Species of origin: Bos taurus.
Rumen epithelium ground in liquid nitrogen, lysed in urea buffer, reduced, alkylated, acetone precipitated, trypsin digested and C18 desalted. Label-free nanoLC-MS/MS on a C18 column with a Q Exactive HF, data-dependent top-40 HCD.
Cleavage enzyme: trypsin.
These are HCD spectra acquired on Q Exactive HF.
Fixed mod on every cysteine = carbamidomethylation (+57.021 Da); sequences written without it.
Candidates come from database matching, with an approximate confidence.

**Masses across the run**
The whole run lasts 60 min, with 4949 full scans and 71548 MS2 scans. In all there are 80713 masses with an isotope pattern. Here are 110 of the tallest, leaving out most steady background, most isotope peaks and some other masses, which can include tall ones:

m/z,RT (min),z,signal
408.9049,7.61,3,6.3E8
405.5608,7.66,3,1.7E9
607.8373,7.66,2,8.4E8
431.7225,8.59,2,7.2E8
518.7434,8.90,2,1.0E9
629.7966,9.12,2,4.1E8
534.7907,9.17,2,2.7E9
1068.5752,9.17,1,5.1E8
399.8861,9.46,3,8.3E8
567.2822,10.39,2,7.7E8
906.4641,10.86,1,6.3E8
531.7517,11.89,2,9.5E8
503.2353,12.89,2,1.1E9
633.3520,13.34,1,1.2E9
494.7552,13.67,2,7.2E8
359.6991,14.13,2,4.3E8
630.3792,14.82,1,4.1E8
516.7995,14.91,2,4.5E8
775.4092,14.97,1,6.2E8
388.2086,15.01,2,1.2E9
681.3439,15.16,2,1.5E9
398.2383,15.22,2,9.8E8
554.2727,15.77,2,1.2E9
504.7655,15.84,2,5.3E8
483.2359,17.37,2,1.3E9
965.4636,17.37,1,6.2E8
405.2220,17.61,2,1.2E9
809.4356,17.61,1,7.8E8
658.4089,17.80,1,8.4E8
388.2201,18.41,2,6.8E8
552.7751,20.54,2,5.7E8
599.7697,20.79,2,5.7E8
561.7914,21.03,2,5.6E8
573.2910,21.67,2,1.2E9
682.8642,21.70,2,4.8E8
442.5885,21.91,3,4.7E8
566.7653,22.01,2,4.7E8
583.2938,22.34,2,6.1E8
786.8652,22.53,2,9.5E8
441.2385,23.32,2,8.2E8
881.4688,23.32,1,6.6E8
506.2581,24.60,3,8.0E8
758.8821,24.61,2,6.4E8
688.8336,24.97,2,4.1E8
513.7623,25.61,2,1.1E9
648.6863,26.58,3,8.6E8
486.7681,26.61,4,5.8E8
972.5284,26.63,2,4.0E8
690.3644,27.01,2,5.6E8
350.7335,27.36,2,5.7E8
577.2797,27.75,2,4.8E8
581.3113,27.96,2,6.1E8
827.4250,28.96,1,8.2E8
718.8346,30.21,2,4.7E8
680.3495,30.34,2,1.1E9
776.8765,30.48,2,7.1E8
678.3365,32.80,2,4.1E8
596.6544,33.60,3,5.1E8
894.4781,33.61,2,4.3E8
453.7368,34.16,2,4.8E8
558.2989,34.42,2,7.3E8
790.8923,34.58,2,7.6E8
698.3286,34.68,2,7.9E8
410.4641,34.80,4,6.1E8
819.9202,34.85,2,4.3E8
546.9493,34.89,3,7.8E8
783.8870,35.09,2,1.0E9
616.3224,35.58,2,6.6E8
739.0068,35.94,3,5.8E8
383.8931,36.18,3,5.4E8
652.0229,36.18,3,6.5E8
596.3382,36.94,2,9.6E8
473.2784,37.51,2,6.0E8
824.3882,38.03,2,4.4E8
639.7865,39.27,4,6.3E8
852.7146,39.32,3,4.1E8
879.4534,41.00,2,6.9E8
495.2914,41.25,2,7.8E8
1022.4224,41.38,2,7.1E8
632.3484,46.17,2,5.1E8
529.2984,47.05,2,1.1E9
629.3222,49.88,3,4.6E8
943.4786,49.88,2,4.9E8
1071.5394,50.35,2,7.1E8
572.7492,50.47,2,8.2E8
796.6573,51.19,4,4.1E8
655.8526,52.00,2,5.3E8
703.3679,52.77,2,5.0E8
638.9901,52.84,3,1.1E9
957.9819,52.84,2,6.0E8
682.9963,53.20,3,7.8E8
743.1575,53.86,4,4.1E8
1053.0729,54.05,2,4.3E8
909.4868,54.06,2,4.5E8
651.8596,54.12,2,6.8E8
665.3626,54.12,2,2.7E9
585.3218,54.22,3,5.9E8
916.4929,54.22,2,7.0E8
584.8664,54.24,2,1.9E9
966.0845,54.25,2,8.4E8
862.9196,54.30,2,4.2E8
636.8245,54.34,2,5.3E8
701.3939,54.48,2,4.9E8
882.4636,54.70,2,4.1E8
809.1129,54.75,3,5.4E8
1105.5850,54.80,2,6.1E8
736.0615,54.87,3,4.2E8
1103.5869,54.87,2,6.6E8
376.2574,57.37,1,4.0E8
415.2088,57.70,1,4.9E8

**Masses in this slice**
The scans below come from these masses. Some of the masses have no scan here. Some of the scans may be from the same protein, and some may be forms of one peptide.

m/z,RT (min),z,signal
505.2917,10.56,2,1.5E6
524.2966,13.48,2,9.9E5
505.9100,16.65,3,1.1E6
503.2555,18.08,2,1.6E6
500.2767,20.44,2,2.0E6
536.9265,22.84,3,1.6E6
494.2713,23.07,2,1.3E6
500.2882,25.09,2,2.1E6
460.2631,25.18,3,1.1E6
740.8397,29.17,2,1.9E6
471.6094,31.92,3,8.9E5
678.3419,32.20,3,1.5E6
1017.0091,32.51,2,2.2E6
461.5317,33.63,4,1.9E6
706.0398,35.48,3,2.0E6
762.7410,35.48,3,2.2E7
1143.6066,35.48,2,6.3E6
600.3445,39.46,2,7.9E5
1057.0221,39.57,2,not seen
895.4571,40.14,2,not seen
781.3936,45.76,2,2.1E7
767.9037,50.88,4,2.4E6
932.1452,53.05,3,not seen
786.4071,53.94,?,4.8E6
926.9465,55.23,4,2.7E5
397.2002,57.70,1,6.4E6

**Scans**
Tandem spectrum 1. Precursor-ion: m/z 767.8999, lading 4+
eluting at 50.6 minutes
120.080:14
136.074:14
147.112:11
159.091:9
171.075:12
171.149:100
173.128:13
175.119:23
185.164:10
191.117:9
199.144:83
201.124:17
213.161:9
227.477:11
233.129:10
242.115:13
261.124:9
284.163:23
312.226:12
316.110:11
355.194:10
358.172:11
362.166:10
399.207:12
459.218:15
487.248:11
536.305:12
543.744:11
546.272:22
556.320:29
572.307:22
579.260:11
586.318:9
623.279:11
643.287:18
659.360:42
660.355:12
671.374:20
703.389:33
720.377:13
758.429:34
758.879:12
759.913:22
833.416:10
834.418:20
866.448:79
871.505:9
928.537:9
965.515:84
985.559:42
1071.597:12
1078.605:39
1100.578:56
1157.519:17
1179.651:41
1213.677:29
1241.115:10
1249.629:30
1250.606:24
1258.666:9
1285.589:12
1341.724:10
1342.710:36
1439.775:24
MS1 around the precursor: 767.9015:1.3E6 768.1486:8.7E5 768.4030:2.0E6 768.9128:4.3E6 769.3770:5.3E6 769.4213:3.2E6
Fragment assignments:
m/z 175.119: y1
m/z 399.207: y3
m/z 546.272: y4
m/z 659.360: y5
m/z 758.429: y6
m/z 871.505: y7
m/z 928.537: y8
m/z 985.559: y9
m/z 1100.578: y10
m/z 1213.677: y11
m/z 1341.724: y12
m/z 671.374: y12^2+
m/z 1249.629: y23^2+
m/z 833.416: y23^3+
m/z 199.144: b2
m/z 312.226: b3
m/z 1241.115: y23-17^2+
m/z 171.149: a2
m/z 173.128: int. LS-28
m/z 185.164: int. VL-28
m/z 201.124: int. LS
m/z 213.161: int. VL
m/z 623.279: int. PGTETH
m/z 120.080: F immonium
Possible sequences:
- VVLSTAPGTETHSFTQAQLDGGLVLFSHR [almost certain]

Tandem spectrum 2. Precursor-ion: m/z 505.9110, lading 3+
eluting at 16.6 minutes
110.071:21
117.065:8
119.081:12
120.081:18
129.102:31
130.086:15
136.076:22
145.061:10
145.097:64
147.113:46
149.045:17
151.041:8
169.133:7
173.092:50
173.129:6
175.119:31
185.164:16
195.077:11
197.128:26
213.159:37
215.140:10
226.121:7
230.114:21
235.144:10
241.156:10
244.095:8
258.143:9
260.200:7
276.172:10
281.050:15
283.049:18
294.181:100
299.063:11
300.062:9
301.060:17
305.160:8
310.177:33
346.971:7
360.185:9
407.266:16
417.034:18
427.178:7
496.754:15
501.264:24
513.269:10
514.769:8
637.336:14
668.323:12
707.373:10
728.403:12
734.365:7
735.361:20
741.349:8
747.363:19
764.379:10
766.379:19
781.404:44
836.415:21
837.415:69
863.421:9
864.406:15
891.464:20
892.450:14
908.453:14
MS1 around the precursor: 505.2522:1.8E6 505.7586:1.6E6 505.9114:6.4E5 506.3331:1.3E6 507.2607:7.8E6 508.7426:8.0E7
Fragment assignments:
m/z 175.119: y1
m/z 728.403: y7
m/z 891.464: y8
m/z 514.769: y9^2+
m/z 145.061: b2
m/z 117.065: a2
m/z 110.071: H immonium
m/z 136.076: Y immonium
Possible sequences:
- SGDEVHYQVTAGPR [highly likely]

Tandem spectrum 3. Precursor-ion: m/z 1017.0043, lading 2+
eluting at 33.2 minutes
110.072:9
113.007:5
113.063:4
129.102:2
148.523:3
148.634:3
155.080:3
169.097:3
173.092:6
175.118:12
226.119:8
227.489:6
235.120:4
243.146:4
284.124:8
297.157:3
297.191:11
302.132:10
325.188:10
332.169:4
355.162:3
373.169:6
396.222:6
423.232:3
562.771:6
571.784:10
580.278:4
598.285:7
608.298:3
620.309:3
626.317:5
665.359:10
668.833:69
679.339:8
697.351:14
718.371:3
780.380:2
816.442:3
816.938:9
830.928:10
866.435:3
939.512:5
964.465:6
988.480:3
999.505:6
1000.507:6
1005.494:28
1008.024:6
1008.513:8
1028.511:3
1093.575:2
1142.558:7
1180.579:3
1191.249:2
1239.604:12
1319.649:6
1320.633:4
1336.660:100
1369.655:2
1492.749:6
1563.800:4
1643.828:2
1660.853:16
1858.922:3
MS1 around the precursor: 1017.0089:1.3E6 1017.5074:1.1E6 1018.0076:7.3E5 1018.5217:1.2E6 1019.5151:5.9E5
Fragment assignments:
m/z 175.118: y1
m/z 423.232: y3
m/z 665.359: y5
m/z 780.380: y6
m/z 1005.494: y8
m/z 1142.558: y9
m/z 571.784: y9^2+
m/z 1239.604: y10
m/z 620.309: y10^2+
m/z 1336.660: y11
m/z 668.833: y11^2+
m/z 718.371: y12^2+
m/z 1492.749: y13
m/z 1563.800: y14
m/z 1660.853: y15
m/z 830.928: y15^2+
m/z 866.435: y16^2+
m/z 173.092: b2
m/z 302.132: b3
m/z 373.169: b4
m/z 598.285: b7
m/z 697.351: b8
m/z 1028.511: b11
m/z 1858.922: b18
m/z 988.480: y8-17
m/z 562.771: y9-18^2+
m/z 1319.649: y11-17
m/z 1643.828: y15-17
m/z 155.080: b2-18
m/z 284.124: b3-18
m/z 355.162: b4-18
m/z 580.278: b7-18
m/z 679.339: b8-18
m/z 169.097: int. AP
m/z 226.119: int. PQ
m/z 235.120: int. PH
m/z 297.157: int. APAG
m/z 325.188: int. PAGV
m/z 332.169: int. PPH
m/z 110.072: H immonium
Possible sequences:
- ATEAPAGVPPHPQDLEFTR [almost certain]

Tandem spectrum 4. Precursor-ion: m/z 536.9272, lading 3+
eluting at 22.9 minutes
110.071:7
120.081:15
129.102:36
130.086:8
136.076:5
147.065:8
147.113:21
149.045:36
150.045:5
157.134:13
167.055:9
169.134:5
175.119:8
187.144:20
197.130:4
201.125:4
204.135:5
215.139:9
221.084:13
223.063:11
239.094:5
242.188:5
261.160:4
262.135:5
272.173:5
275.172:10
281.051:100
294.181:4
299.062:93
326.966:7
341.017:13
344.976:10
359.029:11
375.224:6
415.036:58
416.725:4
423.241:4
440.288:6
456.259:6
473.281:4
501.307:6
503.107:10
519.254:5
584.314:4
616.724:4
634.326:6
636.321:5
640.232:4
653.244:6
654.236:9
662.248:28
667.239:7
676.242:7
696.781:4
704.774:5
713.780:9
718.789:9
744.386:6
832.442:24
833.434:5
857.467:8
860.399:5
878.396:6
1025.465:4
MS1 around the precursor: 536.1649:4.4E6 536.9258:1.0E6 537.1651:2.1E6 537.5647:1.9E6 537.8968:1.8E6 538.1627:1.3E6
Fragment assignments:
m/z 147.113: y1
m/z 375.224: y3
m/z 634.326: y5
m/z 878.396: y7
m/z 1025.465: y8
m/z 456.259: b4
m/z 584.314: b5
m/z 129.102: y1-18
m/z 130.086: y1-17
m/z 120.081: b2-18^2+
Possible sequences:
- KQQAQFDECVLDK [highly likely]

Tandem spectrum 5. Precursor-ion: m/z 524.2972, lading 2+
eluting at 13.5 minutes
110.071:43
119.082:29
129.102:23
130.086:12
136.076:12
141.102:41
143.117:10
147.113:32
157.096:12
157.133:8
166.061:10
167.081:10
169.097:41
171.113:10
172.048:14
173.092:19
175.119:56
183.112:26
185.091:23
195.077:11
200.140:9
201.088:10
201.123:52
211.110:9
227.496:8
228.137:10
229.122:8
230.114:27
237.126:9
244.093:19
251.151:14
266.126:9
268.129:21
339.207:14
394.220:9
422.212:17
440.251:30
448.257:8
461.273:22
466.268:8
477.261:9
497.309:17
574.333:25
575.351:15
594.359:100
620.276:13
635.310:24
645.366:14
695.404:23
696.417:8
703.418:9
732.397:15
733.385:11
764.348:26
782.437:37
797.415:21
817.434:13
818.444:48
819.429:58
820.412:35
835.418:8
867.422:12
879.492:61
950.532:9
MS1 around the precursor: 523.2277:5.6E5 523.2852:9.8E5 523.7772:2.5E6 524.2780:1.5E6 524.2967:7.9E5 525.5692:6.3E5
Fragment assignments:
m/z 147.113: y1
m/z 497.309: y5
m/z 594.359: y6
m/z 695.404: y7
m/z 782.437: y8
m/z 879.492: y9
m/z 440.251: y9^2+
m/z 950.532: y10
m/z 169.097: b2
m/z 129.102: y1-18
m/z 130.086: y1-17
m/z 339.207: y7-18^2+
m/z 141.102: a2
m/z 448.257: int. PPGPV
Possible sequences:
- PAPSTPPGPVK [almost certain]

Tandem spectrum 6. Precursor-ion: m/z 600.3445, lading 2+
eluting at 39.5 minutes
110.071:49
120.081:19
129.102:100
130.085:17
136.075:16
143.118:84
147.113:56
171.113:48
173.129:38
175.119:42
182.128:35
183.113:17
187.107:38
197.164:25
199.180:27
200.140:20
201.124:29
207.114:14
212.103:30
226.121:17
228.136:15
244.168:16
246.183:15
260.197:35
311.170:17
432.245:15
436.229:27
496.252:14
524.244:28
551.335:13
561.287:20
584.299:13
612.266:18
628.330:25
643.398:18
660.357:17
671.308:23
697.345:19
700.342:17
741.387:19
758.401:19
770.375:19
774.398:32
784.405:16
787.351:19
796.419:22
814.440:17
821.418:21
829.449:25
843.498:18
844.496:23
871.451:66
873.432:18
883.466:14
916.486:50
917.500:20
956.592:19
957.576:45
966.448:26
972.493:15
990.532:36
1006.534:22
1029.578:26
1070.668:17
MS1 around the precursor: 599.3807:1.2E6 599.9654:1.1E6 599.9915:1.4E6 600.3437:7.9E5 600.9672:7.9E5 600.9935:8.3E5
Fragment assignments:
m/z 147.113: y1
m/z 246.183: y2
m/z 643.398: y5
m/z 829.449: y7
m/z 916.486: y8
m/z 1029.578: y9
m/z 171.113: b2
m/z 129.102: y1-18
m/z 130.085: y1-17
m/z 741.387: y6-17
m/z 143.118: a2
m/z 110.071: H immonium
m/z 120.081: F immonium
Possible sequences:
- GILSADHLFVK [almost certain]

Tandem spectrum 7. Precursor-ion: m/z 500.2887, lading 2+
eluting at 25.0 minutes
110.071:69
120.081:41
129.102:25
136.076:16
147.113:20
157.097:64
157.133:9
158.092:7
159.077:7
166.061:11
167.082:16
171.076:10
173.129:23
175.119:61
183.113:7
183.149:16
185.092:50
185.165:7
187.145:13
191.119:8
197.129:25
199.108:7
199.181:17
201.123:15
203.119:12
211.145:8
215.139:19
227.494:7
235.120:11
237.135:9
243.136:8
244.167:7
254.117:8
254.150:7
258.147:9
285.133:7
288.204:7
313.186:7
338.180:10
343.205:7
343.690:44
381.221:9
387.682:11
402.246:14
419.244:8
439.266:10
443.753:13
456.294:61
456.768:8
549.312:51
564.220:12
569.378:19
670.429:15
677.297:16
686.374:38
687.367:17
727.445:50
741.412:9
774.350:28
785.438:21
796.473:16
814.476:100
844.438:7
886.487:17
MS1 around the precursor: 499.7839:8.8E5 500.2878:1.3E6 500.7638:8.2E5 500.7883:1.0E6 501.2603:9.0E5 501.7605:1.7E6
Fragment assignments:
m/z 175.119: y1
m/z 402.246: y3
m/z 549.312: y4
m/z 686.374: y5
m/z 343.690: y5^2+
m/z 785.438: y6
m/z 886.487: y7
m/z 443.753: y7^2+
m/z 215.139: b2
m/z 158.092: y1-17
m/z 197.129: b2-18
m/z 187.145: a2
m/z 338.180: int. TVH
m/z 110.071: H immonium
m/z 120.081: F immonium
Possible sequences:
- ITVHFINR [almost certain]

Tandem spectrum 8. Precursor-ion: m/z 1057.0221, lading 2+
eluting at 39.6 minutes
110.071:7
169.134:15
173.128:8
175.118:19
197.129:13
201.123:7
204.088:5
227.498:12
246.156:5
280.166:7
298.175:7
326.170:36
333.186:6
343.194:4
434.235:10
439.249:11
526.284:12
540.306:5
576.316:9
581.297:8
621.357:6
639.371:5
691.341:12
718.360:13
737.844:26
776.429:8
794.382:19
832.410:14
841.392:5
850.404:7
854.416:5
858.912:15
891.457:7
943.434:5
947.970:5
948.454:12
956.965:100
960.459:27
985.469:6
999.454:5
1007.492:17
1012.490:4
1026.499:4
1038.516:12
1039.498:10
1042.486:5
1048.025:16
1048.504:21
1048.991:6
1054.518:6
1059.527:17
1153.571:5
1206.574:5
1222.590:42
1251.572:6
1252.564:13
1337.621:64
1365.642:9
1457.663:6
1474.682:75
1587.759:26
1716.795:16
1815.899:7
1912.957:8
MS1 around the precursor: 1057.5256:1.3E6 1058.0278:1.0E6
Fragment assignments:
m/z 175.118: y1
m/z 246.156: y2
m/z 333.186: y3
m/z 434.235: y4
m/z 581.297: y5
m/z 718.360: y6
m/z 832.410: y7
m/z 960.459: y8
m/z 1059.527: y9
m/z 1222.590: y10
m/z 1337.621: y11
m/z 1474.682: y12
m/z 737.844: y12^2+
m/z 1587.759: y13
m/z 794.382: y13^2+
m/z 1716.795: y14
m/z 858.912: y14^2+
m/z 956.965: y16^2+
m/z 1007.492: y17^2+
m/z 201.123: b2
m/z 298.175: b3
m/z 526.284: b5
m/z 639.371: b6
m/z 776.429: b7
m/z 891.457: b8
m/z 1054.518: b9
m/z 1153.571: b10
m/z 943.434: y8-17
m/z 1457.663: y12-17
m/z 850.404: y14-17^2+
m/z 947.970: y16-18^2+
m/z 948.454: y16-17^2+
m/z 280.166: b3-18
m/z 621.357: b6-18
m/z 173.128: a2
m/z 1048.025: precursor-18^2+
m/z 1048.504: precursor-17^2+
m/z 169.134: int. PV-28
m/z 197.129: int. PV
m/z 326.170: int. PVE
m/z 576.316: int. PVELH
m/z 691.341: int. PVELHD
m/z 110.071: H immonium
Possible sequences:
- VTPVELHDYVQNHFTSAR [almost certain]

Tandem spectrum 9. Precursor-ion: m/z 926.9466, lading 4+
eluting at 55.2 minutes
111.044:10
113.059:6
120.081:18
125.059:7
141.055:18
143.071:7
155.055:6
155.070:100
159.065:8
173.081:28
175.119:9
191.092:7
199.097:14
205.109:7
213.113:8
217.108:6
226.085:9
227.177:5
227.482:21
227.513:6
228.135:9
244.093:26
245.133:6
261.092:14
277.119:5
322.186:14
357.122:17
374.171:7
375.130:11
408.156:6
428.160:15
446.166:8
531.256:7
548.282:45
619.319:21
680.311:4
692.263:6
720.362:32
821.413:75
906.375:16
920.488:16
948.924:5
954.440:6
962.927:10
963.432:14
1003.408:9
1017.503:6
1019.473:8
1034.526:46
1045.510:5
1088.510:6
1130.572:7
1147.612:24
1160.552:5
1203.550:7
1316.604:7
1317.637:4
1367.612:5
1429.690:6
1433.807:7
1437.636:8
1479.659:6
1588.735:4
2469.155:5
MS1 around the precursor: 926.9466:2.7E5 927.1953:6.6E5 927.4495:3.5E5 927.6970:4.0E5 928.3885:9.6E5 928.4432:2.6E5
Fragment assignments:
m/z 175.119: y1
m/z 322.186: y2
m/z 548.282: y4
m/z 619.319: y5
m/z 720.362: y6
m/z 821.413: y7
m/z 920.488: y8
m/z 1034.526: y9
m/z 1147.612: y10
m/z 244.093: b2
m/z 375.130: b3
m/z 446.166: b4
m/z 1367.612: b11
m/z 906.375: b15^2+
m/z 962.927: b16^2+
m/z 1019.473: b17^2+
m/z 531.256: y4-17
m/z 1017.503: y9-17
m/z 1130.572: y10-17
m/z 226.085: b2-18
m/z 357.122: b3-18
m/z 428.160: b4-18
m/z 692.263: b6-18
m/z 227.177: int. IL
m/z 228.135: int. LN
m/z 245.133: int. LM
m/z 261.092: int. ME
m/z 277.119: int. EF
m/z 374.171: int. PEF
m/z 408.156: int. MEF
m/z 120.081: F immonium
m/z 963.432: b16^2+ isotope
Possible sequences:
- ENMAYTVECLRDDVDILMEFLLNVTTAPEFR [almost certain]

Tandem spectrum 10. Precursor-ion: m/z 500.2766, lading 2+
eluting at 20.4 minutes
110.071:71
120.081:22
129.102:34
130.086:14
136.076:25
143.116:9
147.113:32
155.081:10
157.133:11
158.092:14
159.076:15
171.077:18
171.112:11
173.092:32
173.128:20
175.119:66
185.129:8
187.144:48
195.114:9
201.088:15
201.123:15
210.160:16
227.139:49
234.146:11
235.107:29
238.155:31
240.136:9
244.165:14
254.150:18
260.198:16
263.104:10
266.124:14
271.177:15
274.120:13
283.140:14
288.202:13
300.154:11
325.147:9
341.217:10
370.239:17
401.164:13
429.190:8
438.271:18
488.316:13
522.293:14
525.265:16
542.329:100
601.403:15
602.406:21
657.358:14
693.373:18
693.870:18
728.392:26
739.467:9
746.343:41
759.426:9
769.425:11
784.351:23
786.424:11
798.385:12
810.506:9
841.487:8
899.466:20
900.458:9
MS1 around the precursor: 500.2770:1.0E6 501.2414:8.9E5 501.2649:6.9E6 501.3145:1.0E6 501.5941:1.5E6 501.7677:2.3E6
Fragment assignments:
m/z 147.113: y1
m/z 260.198: y2
m/z 542.329: y5
m/z 657.358: y6
m/z 728.392: y7
m/z 841.487: y8
m/z 159.076: b2
m/z 129.102: y1-18
m/z 130.086: y1-17
m/z 254.150: b3-18
m/z 244.165: a3
m/z 283.140: int. PGQ
m/z 300.154: int. LAD
Possible sequences:
- ASLADPGQLK [almost certain]

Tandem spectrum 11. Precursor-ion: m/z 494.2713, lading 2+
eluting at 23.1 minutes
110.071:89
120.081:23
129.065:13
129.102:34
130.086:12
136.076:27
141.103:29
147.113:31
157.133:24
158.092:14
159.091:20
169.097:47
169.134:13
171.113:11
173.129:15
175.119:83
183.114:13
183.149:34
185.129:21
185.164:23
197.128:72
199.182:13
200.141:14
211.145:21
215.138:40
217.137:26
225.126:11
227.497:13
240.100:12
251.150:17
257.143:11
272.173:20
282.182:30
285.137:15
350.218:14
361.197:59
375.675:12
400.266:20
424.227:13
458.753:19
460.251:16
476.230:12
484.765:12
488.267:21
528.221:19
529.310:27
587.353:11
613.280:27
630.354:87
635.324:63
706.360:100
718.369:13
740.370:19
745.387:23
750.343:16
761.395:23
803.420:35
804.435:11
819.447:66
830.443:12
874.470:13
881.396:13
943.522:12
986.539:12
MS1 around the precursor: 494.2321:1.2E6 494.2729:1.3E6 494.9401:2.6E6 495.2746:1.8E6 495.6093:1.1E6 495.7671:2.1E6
Fragment assignments:
m/z 175.119: y1
m/z 635.324: y6
m/z 706.360: y7
m/z 819.447: y8
m/z 458.753: y9^2+
m/z 169.097: b2
m/z 282.182: b3
m/z 158.092: y1-17
m/z 141.103: a2
m/z 120.081: F immonium
Possible sequences:
- APLAFQAGGR [almost certain]

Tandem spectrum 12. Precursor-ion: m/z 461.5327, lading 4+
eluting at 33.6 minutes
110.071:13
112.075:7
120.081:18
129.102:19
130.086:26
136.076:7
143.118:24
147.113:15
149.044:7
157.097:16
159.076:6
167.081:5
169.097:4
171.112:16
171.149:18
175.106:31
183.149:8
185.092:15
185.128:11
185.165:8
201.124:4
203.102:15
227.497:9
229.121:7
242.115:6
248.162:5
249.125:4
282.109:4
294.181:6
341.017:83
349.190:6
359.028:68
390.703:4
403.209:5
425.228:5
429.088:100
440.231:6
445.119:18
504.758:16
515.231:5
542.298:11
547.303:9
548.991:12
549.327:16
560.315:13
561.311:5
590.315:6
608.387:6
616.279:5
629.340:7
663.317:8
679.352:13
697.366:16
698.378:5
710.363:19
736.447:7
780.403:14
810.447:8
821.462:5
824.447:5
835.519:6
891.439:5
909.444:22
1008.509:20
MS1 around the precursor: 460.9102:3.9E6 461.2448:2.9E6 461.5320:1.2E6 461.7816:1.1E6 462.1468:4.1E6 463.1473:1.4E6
Fragment assignments:
m/z 560.315: y5
m/z 697.366: y6
m/z 349.190: y6^2+
m/z 810.447: y7
m/z 548.991: y15^3+
m/z 542.298: y5-18
m/z 679.352: y6-18
m/z 171.149: a2
m/z 110.071: H immonium
m/z 549.327: y15^3+ isotope
Possible sequences:
- VVAVRPAIQVLHNTGLR [highly likely]

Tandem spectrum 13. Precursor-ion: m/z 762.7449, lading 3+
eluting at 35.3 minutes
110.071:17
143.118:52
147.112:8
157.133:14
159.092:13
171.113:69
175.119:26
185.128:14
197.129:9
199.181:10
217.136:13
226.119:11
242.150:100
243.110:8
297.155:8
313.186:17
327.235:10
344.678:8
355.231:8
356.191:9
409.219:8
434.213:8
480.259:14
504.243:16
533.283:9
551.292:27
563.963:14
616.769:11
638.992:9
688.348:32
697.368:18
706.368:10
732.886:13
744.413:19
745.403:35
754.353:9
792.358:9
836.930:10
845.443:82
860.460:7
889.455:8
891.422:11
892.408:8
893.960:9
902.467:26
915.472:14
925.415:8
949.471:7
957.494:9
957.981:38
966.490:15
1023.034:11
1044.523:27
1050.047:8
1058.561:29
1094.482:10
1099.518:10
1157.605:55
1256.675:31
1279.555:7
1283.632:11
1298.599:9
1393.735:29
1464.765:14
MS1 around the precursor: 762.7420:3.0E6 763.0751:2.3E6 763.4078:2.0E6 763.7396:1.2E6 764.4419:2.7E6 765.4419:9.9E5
Fragment assignments:
m/z 175.119: y1
m/z 409.219: y3
m/z 480.259: y4
m/z 551.292: y5
m/z 688.348: y6
m/z 344.678: y6^2+
m/z 915.472: y8
m/z 1044.523: y9
m/z 1157.605: y10
m/z 1256.675: y11
m/z 1393.735: y12
m/z 697.368: y12^2+
m/z 1464.765: y13
m/z 732.886: y13^2+
m/z 845.443: y15^2+
m/z 902.467: y16^2+
m/z 966.490: y17^2+
m/z 1023.034: y18^2+
m/z 1058.561: y19^2+
m/z 171.113: b2
m/z 242.150: b3
m/z 355.231: b4
m/z 836.930: y15-17^2+
m/z 893.960: y16-17^2+
m/z 957.494: y17-18^2+
m/z 957.981: y17-17^2+
m/z 1050.047: y19-17^2+
m/z 143.118: a2
m/z 157.133: int. AL-28
m/z 185.128: int. AL
m/z 226.119: int. PQ
m/z 243.110: int. QN
m/z 297.155: int. PQA
m/z 313.186: int. ALQ
m/z 356.191: int. LQN
m/z 434.213: int. PQAH
m/z 533.283: int. PQAHV
m/z 110.071: H immonium
Possible sequences:
- AVALQNPQAHVIENLHAAAYR [almost certain]

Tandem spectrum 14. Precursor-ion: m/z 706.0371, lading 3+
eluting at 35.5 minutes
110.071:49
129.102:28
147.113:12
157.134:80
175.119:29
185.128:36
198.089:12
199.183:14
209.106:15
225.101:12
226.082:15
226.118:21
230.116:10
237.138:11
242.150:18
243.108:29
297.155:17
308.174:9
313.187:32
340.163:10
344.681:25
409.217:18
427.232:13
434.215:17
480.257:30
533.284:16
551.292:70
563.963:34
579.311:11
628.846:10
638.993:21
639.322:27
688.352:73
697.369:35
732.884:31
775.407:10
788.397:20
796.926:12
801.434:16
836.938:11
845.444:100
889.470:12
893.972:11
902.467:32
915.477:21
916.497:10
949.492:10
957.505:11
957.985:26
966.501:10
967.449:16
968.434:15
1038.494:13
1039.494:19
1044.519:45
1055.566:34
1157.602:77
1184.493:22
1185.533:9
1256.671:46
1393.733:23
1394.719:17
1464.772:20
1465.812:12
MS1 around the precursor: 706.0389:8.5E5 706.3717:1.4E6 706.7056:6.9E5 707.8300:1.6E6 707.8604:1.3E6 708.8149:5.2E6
Compared with scan 13, this peptide measures about 170.12 Da lighter. The two peak together, so the shorter may have broken off the longer in the ion source. The peaks in common include that scan's y11, y12, y12^2+, y13, y13^2+, y15^2+, y16^2+ and y17^2+.
Fragment assignments:
m/z 175.119: y1
m/z 409.217: y3
m/z 480.257: y4
m/z 551.292: y5
m/z 688.352: y6
m/z 344.681: y6^2+
m/z 801.434: y7
m/z 915.477: y8
m/z 1044.519: y9
m/z 1157.602: y10
m/z 579.311: y10^2+
m/z 1256.671: y11
m/z 628.846: y11^2+
m/z 1393.733: y12
m/z 697.369: y12^2+
m/z 1464.772: y13
m/z 732.884: y13^2+
m/z 796.926: y14^2+
m/z 845.444: y15^2+
m/z 902.467: y16^2+
m/z 966.501: y17^2+
m/z 185.128: b2
m/z 313.187: b3
m/z 427.232: b4
m/z 788.397: y14-17^2+
m/z 836.938: y15-17^2+
m/z 957.985: y17-17^2+
m/z 1055.566: b10-17
m/z 157.134: a2
m/z 226.118: int. PQ
m/z 242.150: int. LQ
m/z 243.108: int. QN
m/z 297.155: int. PQA
m/z 308.174: int. AHV
m/z 340.163: int. QNP
m/z 434.215: int. PQAH
m/z 533.284: int. PQAHV
m/z 110.071: H immonium
Possible sequences:
- ALQNPQAHVIENLHAAAYR [almost certain]

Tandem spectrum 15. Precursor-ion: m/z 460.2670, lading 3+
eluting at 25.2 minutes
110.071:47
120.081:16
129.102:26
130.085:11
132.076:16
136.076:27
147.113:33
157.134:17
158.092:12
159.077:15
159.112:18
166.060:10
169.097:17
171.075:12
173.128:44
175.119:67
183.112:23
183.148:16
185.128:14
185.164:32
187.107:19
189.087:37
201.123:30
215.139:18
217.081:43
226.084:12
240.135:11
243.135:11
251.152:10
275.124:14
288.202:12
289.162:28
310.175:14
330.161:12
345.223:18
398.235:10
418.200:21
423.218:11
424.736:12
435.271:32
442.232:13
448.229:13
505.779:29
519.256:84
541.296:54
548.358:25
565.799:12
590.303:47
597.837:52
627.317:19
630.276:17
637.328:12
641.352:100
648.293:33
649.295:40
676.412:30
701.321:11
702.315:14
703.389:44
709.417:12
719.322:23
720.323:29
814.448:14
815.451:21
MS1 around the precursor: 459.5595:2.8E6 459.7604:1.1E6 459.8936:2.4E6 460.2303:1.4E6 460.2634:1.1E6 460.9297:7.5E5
Fragment assignments:
m/z 147.113: y1
m/z 310.175: y2
m/z 129.102: y1-18
m/z 130.085: y1-17
m/z 185.164: a2
m/z 110.071: H immonium
m/z 136.076: Y immonium
Possible sequences:
- LVHHILQDIYK [about even]
- KSSPNAFVLFLR [less likely]
More than one sequence is compatible with the scan.

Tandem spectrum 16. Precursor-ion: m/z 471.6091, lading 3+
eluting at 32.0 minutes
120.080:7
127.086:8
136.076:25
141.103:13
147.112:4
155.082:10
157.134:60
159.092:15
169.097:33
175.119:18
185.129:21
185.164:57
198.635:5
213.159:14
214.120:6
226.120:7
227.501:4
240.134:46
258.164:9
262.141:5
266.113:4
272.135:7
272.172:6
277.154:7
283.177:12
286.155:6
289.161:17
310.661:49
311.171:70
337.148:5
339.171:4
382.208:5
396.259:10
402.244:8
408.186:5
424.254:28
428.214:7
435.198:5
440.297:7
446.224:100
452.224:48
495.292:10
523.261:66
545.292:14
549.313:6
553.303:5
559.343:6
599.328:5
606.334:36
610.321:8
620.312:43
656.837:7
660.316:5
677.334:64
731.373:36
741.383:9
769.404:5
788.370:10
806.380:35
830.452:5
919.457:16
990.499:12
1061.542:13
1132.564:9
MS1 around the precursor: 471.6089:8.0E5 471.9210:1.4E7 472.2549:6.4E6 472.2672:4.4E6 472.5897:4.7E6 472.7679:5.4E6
Fragment assignments:
m/z 147.112: y1
m/z 559.343: y5
m/z 440.297: b4
m/z 741.383: b7
m/z 120.080: b2-17^2+
Possible sequences:
- RVIAEGDLGIIEK [less likely]

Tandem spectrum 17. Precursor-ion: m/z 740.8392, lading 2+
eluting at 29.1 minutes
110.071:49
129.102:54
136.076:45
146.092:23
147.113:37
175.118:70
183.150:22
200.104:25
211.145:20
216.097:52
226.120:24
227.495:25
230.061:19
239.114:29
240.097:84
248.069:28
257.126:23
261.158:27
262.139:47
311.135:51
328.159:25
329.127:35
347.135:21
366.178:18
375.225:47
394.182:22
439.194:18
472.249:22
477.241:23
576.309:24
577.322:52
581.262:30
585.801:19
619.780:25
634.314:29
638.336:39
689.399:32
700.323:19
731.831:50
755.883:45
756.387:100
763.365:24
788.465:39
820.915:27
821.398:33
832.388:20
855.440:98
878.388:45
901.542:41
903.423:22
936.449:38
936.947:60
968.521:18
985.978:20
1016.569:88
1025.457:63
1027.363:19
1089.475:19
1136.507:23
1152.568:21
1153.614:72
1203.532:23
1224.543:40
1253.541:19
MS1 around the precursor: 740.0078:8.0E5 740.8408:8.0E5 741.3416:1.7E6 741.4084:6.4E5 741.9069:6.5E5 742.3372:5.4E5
Against scan 4, this peptide measures about 128.10 Da lighter. Shared peaks include scan 4's y1, y3, y5, y7 and y8. Moved by the same mass: that scan's b4 to 328.159 (b3 here).
Fragment assignments:
m/z 147.113: y1
m/z 262.139: y2
m/z 375.225: y3
m/z 634.314: y5
m/z 763.365: y6
m/z 878.388: y7
m/z 1025.457: y8
m/z 1224.543: y10
m/z 257.126: b2
m/z 328.159: b3
m/z 129.102: y1-18
m/z 1136.507: y9-17
m/z 239.114: b2-18
m/z 240.097: b2-17
m/z 311.135: b3-17
m/z 439.194: b4-17
m/z 731.831: precursor-18^2+
Possible sequences:
- QQAQFDECVLDK [almost certain]
Probable co-eluting peptide: SQIHDIVLVGGSTR [z=2] - y1 175.118, b2 216.097, y5 477.241, y6 576.309, y8 788.465, y9 901.542, y10 1016.569

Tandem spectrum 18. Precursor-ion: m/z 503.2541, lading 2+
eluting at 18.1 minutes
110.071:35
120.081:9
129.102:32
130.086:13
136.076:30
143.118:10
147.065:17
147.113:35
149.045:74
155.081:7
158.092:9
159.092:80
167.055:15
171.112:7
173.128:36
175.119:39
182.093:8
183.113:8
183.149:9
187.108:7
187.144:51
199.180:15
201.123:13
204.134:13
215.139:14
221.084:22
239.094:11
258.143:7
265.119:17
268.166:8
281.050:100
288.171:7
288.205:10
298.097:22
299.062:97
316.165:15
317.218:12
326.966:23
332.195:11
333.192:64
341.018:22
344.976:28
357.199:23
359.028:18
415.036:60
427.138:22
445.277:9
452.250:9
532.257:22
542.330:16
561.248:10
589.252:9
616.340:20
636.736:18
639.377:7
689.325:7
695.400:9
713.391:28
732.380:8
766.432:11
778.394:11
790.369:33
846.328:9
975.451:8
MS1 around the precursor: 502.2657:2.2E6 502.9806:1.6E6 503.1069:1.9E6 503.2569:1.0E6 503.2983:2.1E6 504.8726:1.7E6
Fragment assignments:
m/z 175.119: y1
m/z 288.205: y2
m/z 616.340: y6
m/z 713.391: y7
m/z 357.199: y7^2+
m/z 589.252: b6
m/z 158.092: y1-17
m/z 265.119: a2
m/z 136.076: Y immonium
Possible sequences:
- YEPGAAELR [highly likely]

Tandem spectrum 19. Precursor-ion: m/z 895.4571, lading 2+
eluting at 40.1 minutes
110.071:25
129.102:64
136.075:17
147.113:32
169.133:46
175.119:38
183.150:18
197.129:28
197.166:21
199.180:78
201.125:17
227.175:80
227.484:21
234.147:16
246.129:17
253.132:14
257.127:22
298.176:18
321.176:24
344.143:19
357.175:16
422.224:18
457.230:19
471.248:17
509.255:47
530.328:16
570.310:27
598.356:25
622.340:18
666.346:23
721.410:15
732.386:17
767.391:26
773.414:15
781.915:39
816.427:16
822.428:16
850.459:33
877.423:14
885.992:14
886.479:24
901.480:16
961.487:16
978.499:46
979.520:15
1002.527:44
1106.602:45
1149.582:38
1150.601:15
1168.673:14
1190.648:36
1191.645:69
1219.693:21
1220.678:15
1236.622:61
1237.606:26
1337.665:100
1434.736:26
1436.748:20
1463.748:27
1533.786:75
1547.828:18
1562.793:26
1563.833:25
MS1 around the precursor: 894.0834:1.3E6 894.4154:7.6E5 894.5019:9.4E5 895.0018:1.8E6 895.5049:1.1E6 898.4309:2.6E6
Fragment assignments:
m/z 175.119: y1
m/z 530.328: y4
m/z 773.414: y6
m/z 901.480: y7
m/z 1002.527: y8
m/z 1149.582: y9
m/z 1236.622: y10
m/z 1337.665: y11
m/z 1436.748: y12
m/z 1533.786: y13
m/z 767.391: y13^2+
m/z 257.127: b3
m/z 822.428: y14-18^2+
m/z 298.176: int. PVT
m/z 357.175: int. QDL
m/z 471.248: int. DLLE
Possible sequences:
- AGQPVTSFTQQDLLER [almost certain]
Probable co-eluting peptide: IIVDELKQEVISTSSK [z=2] - y1 147.113, b2 227.175, y2 234.147, y3 321.176, y4 422.224, y5 509.255, b5 570.310, y6 622.340, y7 721.410, y10 1106.602, y11 1219.693

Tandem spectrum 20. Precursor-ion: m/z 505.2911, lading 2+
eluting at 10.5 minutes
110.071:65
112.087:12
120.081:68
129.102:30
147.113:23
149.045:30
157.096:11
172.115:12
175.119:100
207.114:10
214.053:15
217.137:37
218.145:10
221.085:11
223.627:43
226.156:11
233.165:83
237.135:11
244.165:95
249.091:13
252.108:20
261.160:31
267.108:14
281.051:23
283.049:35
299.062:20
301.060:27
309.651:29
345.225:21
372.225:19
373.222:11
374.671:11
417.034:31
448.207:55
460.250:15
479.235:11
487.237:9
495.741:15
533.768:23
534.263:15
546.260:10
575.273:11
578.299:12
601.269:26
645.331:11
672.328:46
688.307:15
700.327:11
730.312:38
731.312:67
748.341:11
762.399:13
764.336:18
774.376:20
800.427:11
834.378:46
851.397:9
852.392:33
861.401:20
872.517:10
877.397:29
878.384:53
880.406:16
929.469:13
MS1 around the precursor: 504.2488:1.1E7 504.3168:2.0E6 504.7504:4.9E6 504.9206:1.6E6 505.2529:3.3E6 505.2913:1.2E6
Fragment assignments:
m/z 147.113: y1
m/z 872.517: y8
m/z 252.108: b2
m/z 479.235: b4
m/z 578.299: b5
m/z 129.102: y1-18
m/z 110.071: H immonium
Possible sequences:
- HNVQVLTAK [about even]

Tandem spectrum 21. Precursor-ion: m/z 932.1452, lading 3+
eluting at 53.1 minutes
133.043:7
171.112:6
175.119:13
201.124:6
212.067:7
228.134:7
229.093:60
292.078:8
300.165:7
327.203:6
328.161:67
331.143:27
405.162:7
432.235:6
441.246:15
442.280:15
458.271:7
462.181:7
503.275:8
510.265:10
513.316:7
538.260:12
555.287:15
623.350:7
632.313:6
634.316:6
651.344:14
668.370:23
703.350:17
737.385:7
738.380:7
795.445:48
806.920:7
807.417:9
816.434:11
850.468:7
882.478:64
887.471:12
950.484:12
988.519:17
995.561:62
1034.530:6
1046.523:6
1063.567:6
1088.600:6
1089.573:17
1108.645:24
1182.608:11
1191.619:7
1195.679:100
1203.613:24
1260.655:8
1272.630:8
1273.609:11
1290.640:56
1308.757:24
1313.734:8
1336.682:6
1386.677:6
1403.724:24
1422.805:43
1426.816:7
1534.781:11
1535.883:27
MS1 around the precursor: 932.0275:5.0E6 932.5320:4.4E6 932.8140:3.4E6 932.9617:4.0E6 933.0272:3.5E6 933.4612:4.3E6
Fragment assignments:
m/z 175.119: y1
m/z 432.235: y3
m/z 1088.600: y9
m/z 1260.655: y11
m/z 806.920: y15^2+
m/z 171.112: b2
m/z 1182.608: b12
m/z 1336.682: b14
m/z 1534.781: b16
m/z 807.417: y15^2+ isotope
Possible sequences:
- LGLEVGRPEGSSPGPTGDSLTLELWAR [highly likely]
Probable co-eluting peptide: NNVLNISILSPANAPIGR [z=2] - b2 229.093, b3 328.161, b4 441.246, y5 513.316, b5 555.287, b6 668.370, y8 795.445, y9 882.478, y10 995.561, y11 1108.645, y12 1195.679, y13 1308.757, y14 1422.805, y15 1535.883

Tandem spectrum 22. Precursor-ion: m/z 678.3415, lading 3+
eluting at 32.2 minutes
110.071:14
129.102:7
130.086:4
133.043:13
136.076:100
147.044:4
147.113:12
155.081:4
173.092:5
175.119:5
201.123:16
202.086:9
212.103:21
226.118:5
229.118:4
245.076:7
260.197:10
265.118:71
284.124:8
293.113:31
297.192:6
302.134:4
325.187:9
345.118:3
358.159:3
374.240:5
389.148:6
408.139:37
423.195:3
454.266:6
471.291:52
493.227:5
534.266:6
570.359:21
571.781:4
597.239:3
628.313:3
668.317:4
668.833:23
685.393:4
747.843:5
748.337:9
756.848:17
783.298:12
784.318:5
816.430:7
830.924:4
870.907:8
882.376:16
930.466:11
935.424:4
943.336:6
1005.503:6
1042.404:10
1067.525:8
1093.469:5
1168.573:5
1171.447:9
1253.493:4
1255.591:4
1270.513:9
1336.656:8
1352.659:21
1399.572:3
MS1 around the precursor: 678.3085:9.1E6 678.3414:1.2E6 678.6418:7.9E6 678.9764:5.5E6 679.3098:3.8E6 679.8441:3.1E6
Same neutral mass as scan 3, in a different charge state. Shared peaks include that scan's b2, b3, y1, y8, y9^2+, y11, y11^2+ and y15^2+.
Fragment assignments:
m/z 175.119: y1
m/z 1005.503: y8
m/z 571.781: y9^2+
m/z 1336.656: y11
m/z 668.833: y11^2+
m/z 830.924: y15^2+
m/z 173.092: b2
m/z 302.134: b3
m/z 534.266: y4-18
m/z 155.081: b2-18
m/z 284.124: b3-18
m/z 870.907: b17-17^2+
m/z 110.071: H immonium
Possible sequences:
- ATEAPAGVPPHPQDLEFTR [highly likely]

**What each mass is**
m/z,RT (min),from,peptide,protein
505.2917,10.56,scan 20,HNVQVLTAK (uncertain),"CSPG4, if the peptide is right"
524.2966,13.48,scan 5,PAPSTPPGPVK,MAP7
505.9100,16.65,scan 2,SGDEVHYQVTAGPR,CSPG4
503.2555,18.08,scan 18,YEPGAAELR,SYTL1
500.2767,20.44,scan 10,ASLADPGQLK,SYTL1
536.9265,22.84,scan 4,KQQAQFDECVLDK,NDUFA8
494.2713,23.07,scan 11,APLAFQAGGR,CSPG4
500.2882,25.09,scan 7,ITVHFINR,FDX1
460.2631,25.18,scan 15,LVHHILQDIYK (only a guess),"THUMPD1, if the peptide is right"
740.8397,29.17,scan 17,QQAQFDECVLDK,NDUFA8
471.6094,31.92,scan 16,RVIAEGDLGIIEK (only a guess),"BPNT1, if the peptide is right"
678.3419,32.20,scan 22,ATEAPAGVPPHPQDLEFTR,UQCRC2
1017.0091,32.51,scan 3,ATEAPAGVPPHPQDLEFTR,UQCRC2
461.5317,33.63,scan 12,VVAVRPAIQVLHNTGLR,CSPG4
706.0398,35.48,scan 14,ALQNPQAHVIENLHAAAYR,UQCRC2
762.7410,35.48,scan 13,AVALQNPQAHVIENLHAAAYR,UQCRC2
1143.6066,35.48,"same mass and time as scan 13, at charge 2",AVALQNPQAHVIENLHAAAYR,UQCRC2
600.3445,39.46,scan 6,GILSADHLFVK,CSPG4
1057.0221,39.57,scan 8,VTPVELHDYVQNHFTSAR,UQCRC2
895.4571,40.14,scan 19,AGQPVTSFTQQDLLER,CSPG4
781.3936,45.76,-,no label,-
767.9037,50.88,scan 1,VVLSTAPGTETHSFTQAQLDGGLVLFSHR,CSPG4
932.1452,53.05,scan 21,LGLEVGRPEGSSPGPTGDSLTLELWAR,CSPG4
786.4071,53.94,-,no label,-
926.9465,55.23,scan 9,ENMAYTVECLRDDVDILMEFLLNVTTAPEFR,UQCRC2
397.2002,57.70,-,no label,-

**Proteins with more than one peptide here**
- Scans 1, 2, 6, 11, 12, 19 and 21: 7 peptides of Chondroitin sulfate proteoglycan 4 (CSPG4, F1MY84). These scans cover residues 237-246, 653-669, 912-922, 1157-1170, 1177-1192, 1518-1546 and 2120-2146 of its 2319 residues. Scan 20 may belong here too.
- Scans 3, 8, 9, 13, 14 and 22: 5 peptides of Cytochrome b-c1 complex subunit 2, mitochondrial (UQCRC2, P23004). These scans cover residues 24-42, 117-147, 163-183 and 200-217 of its 453 residues.
- Scans 4 and 17: 2 peptides of NADH dehydrogenase [ubiquinone] 1 alpha subcomplex subunit 8 (NDUFA8, P42029). These scans cover residues 102-114 of its 172 residues.
- Scans 10 and 18: 2 peptides of Synaptotagmin-like protein 1 (SYTL1, E1BBK9). These scans cover residues 68-77 and 298-306 of its 598 residues.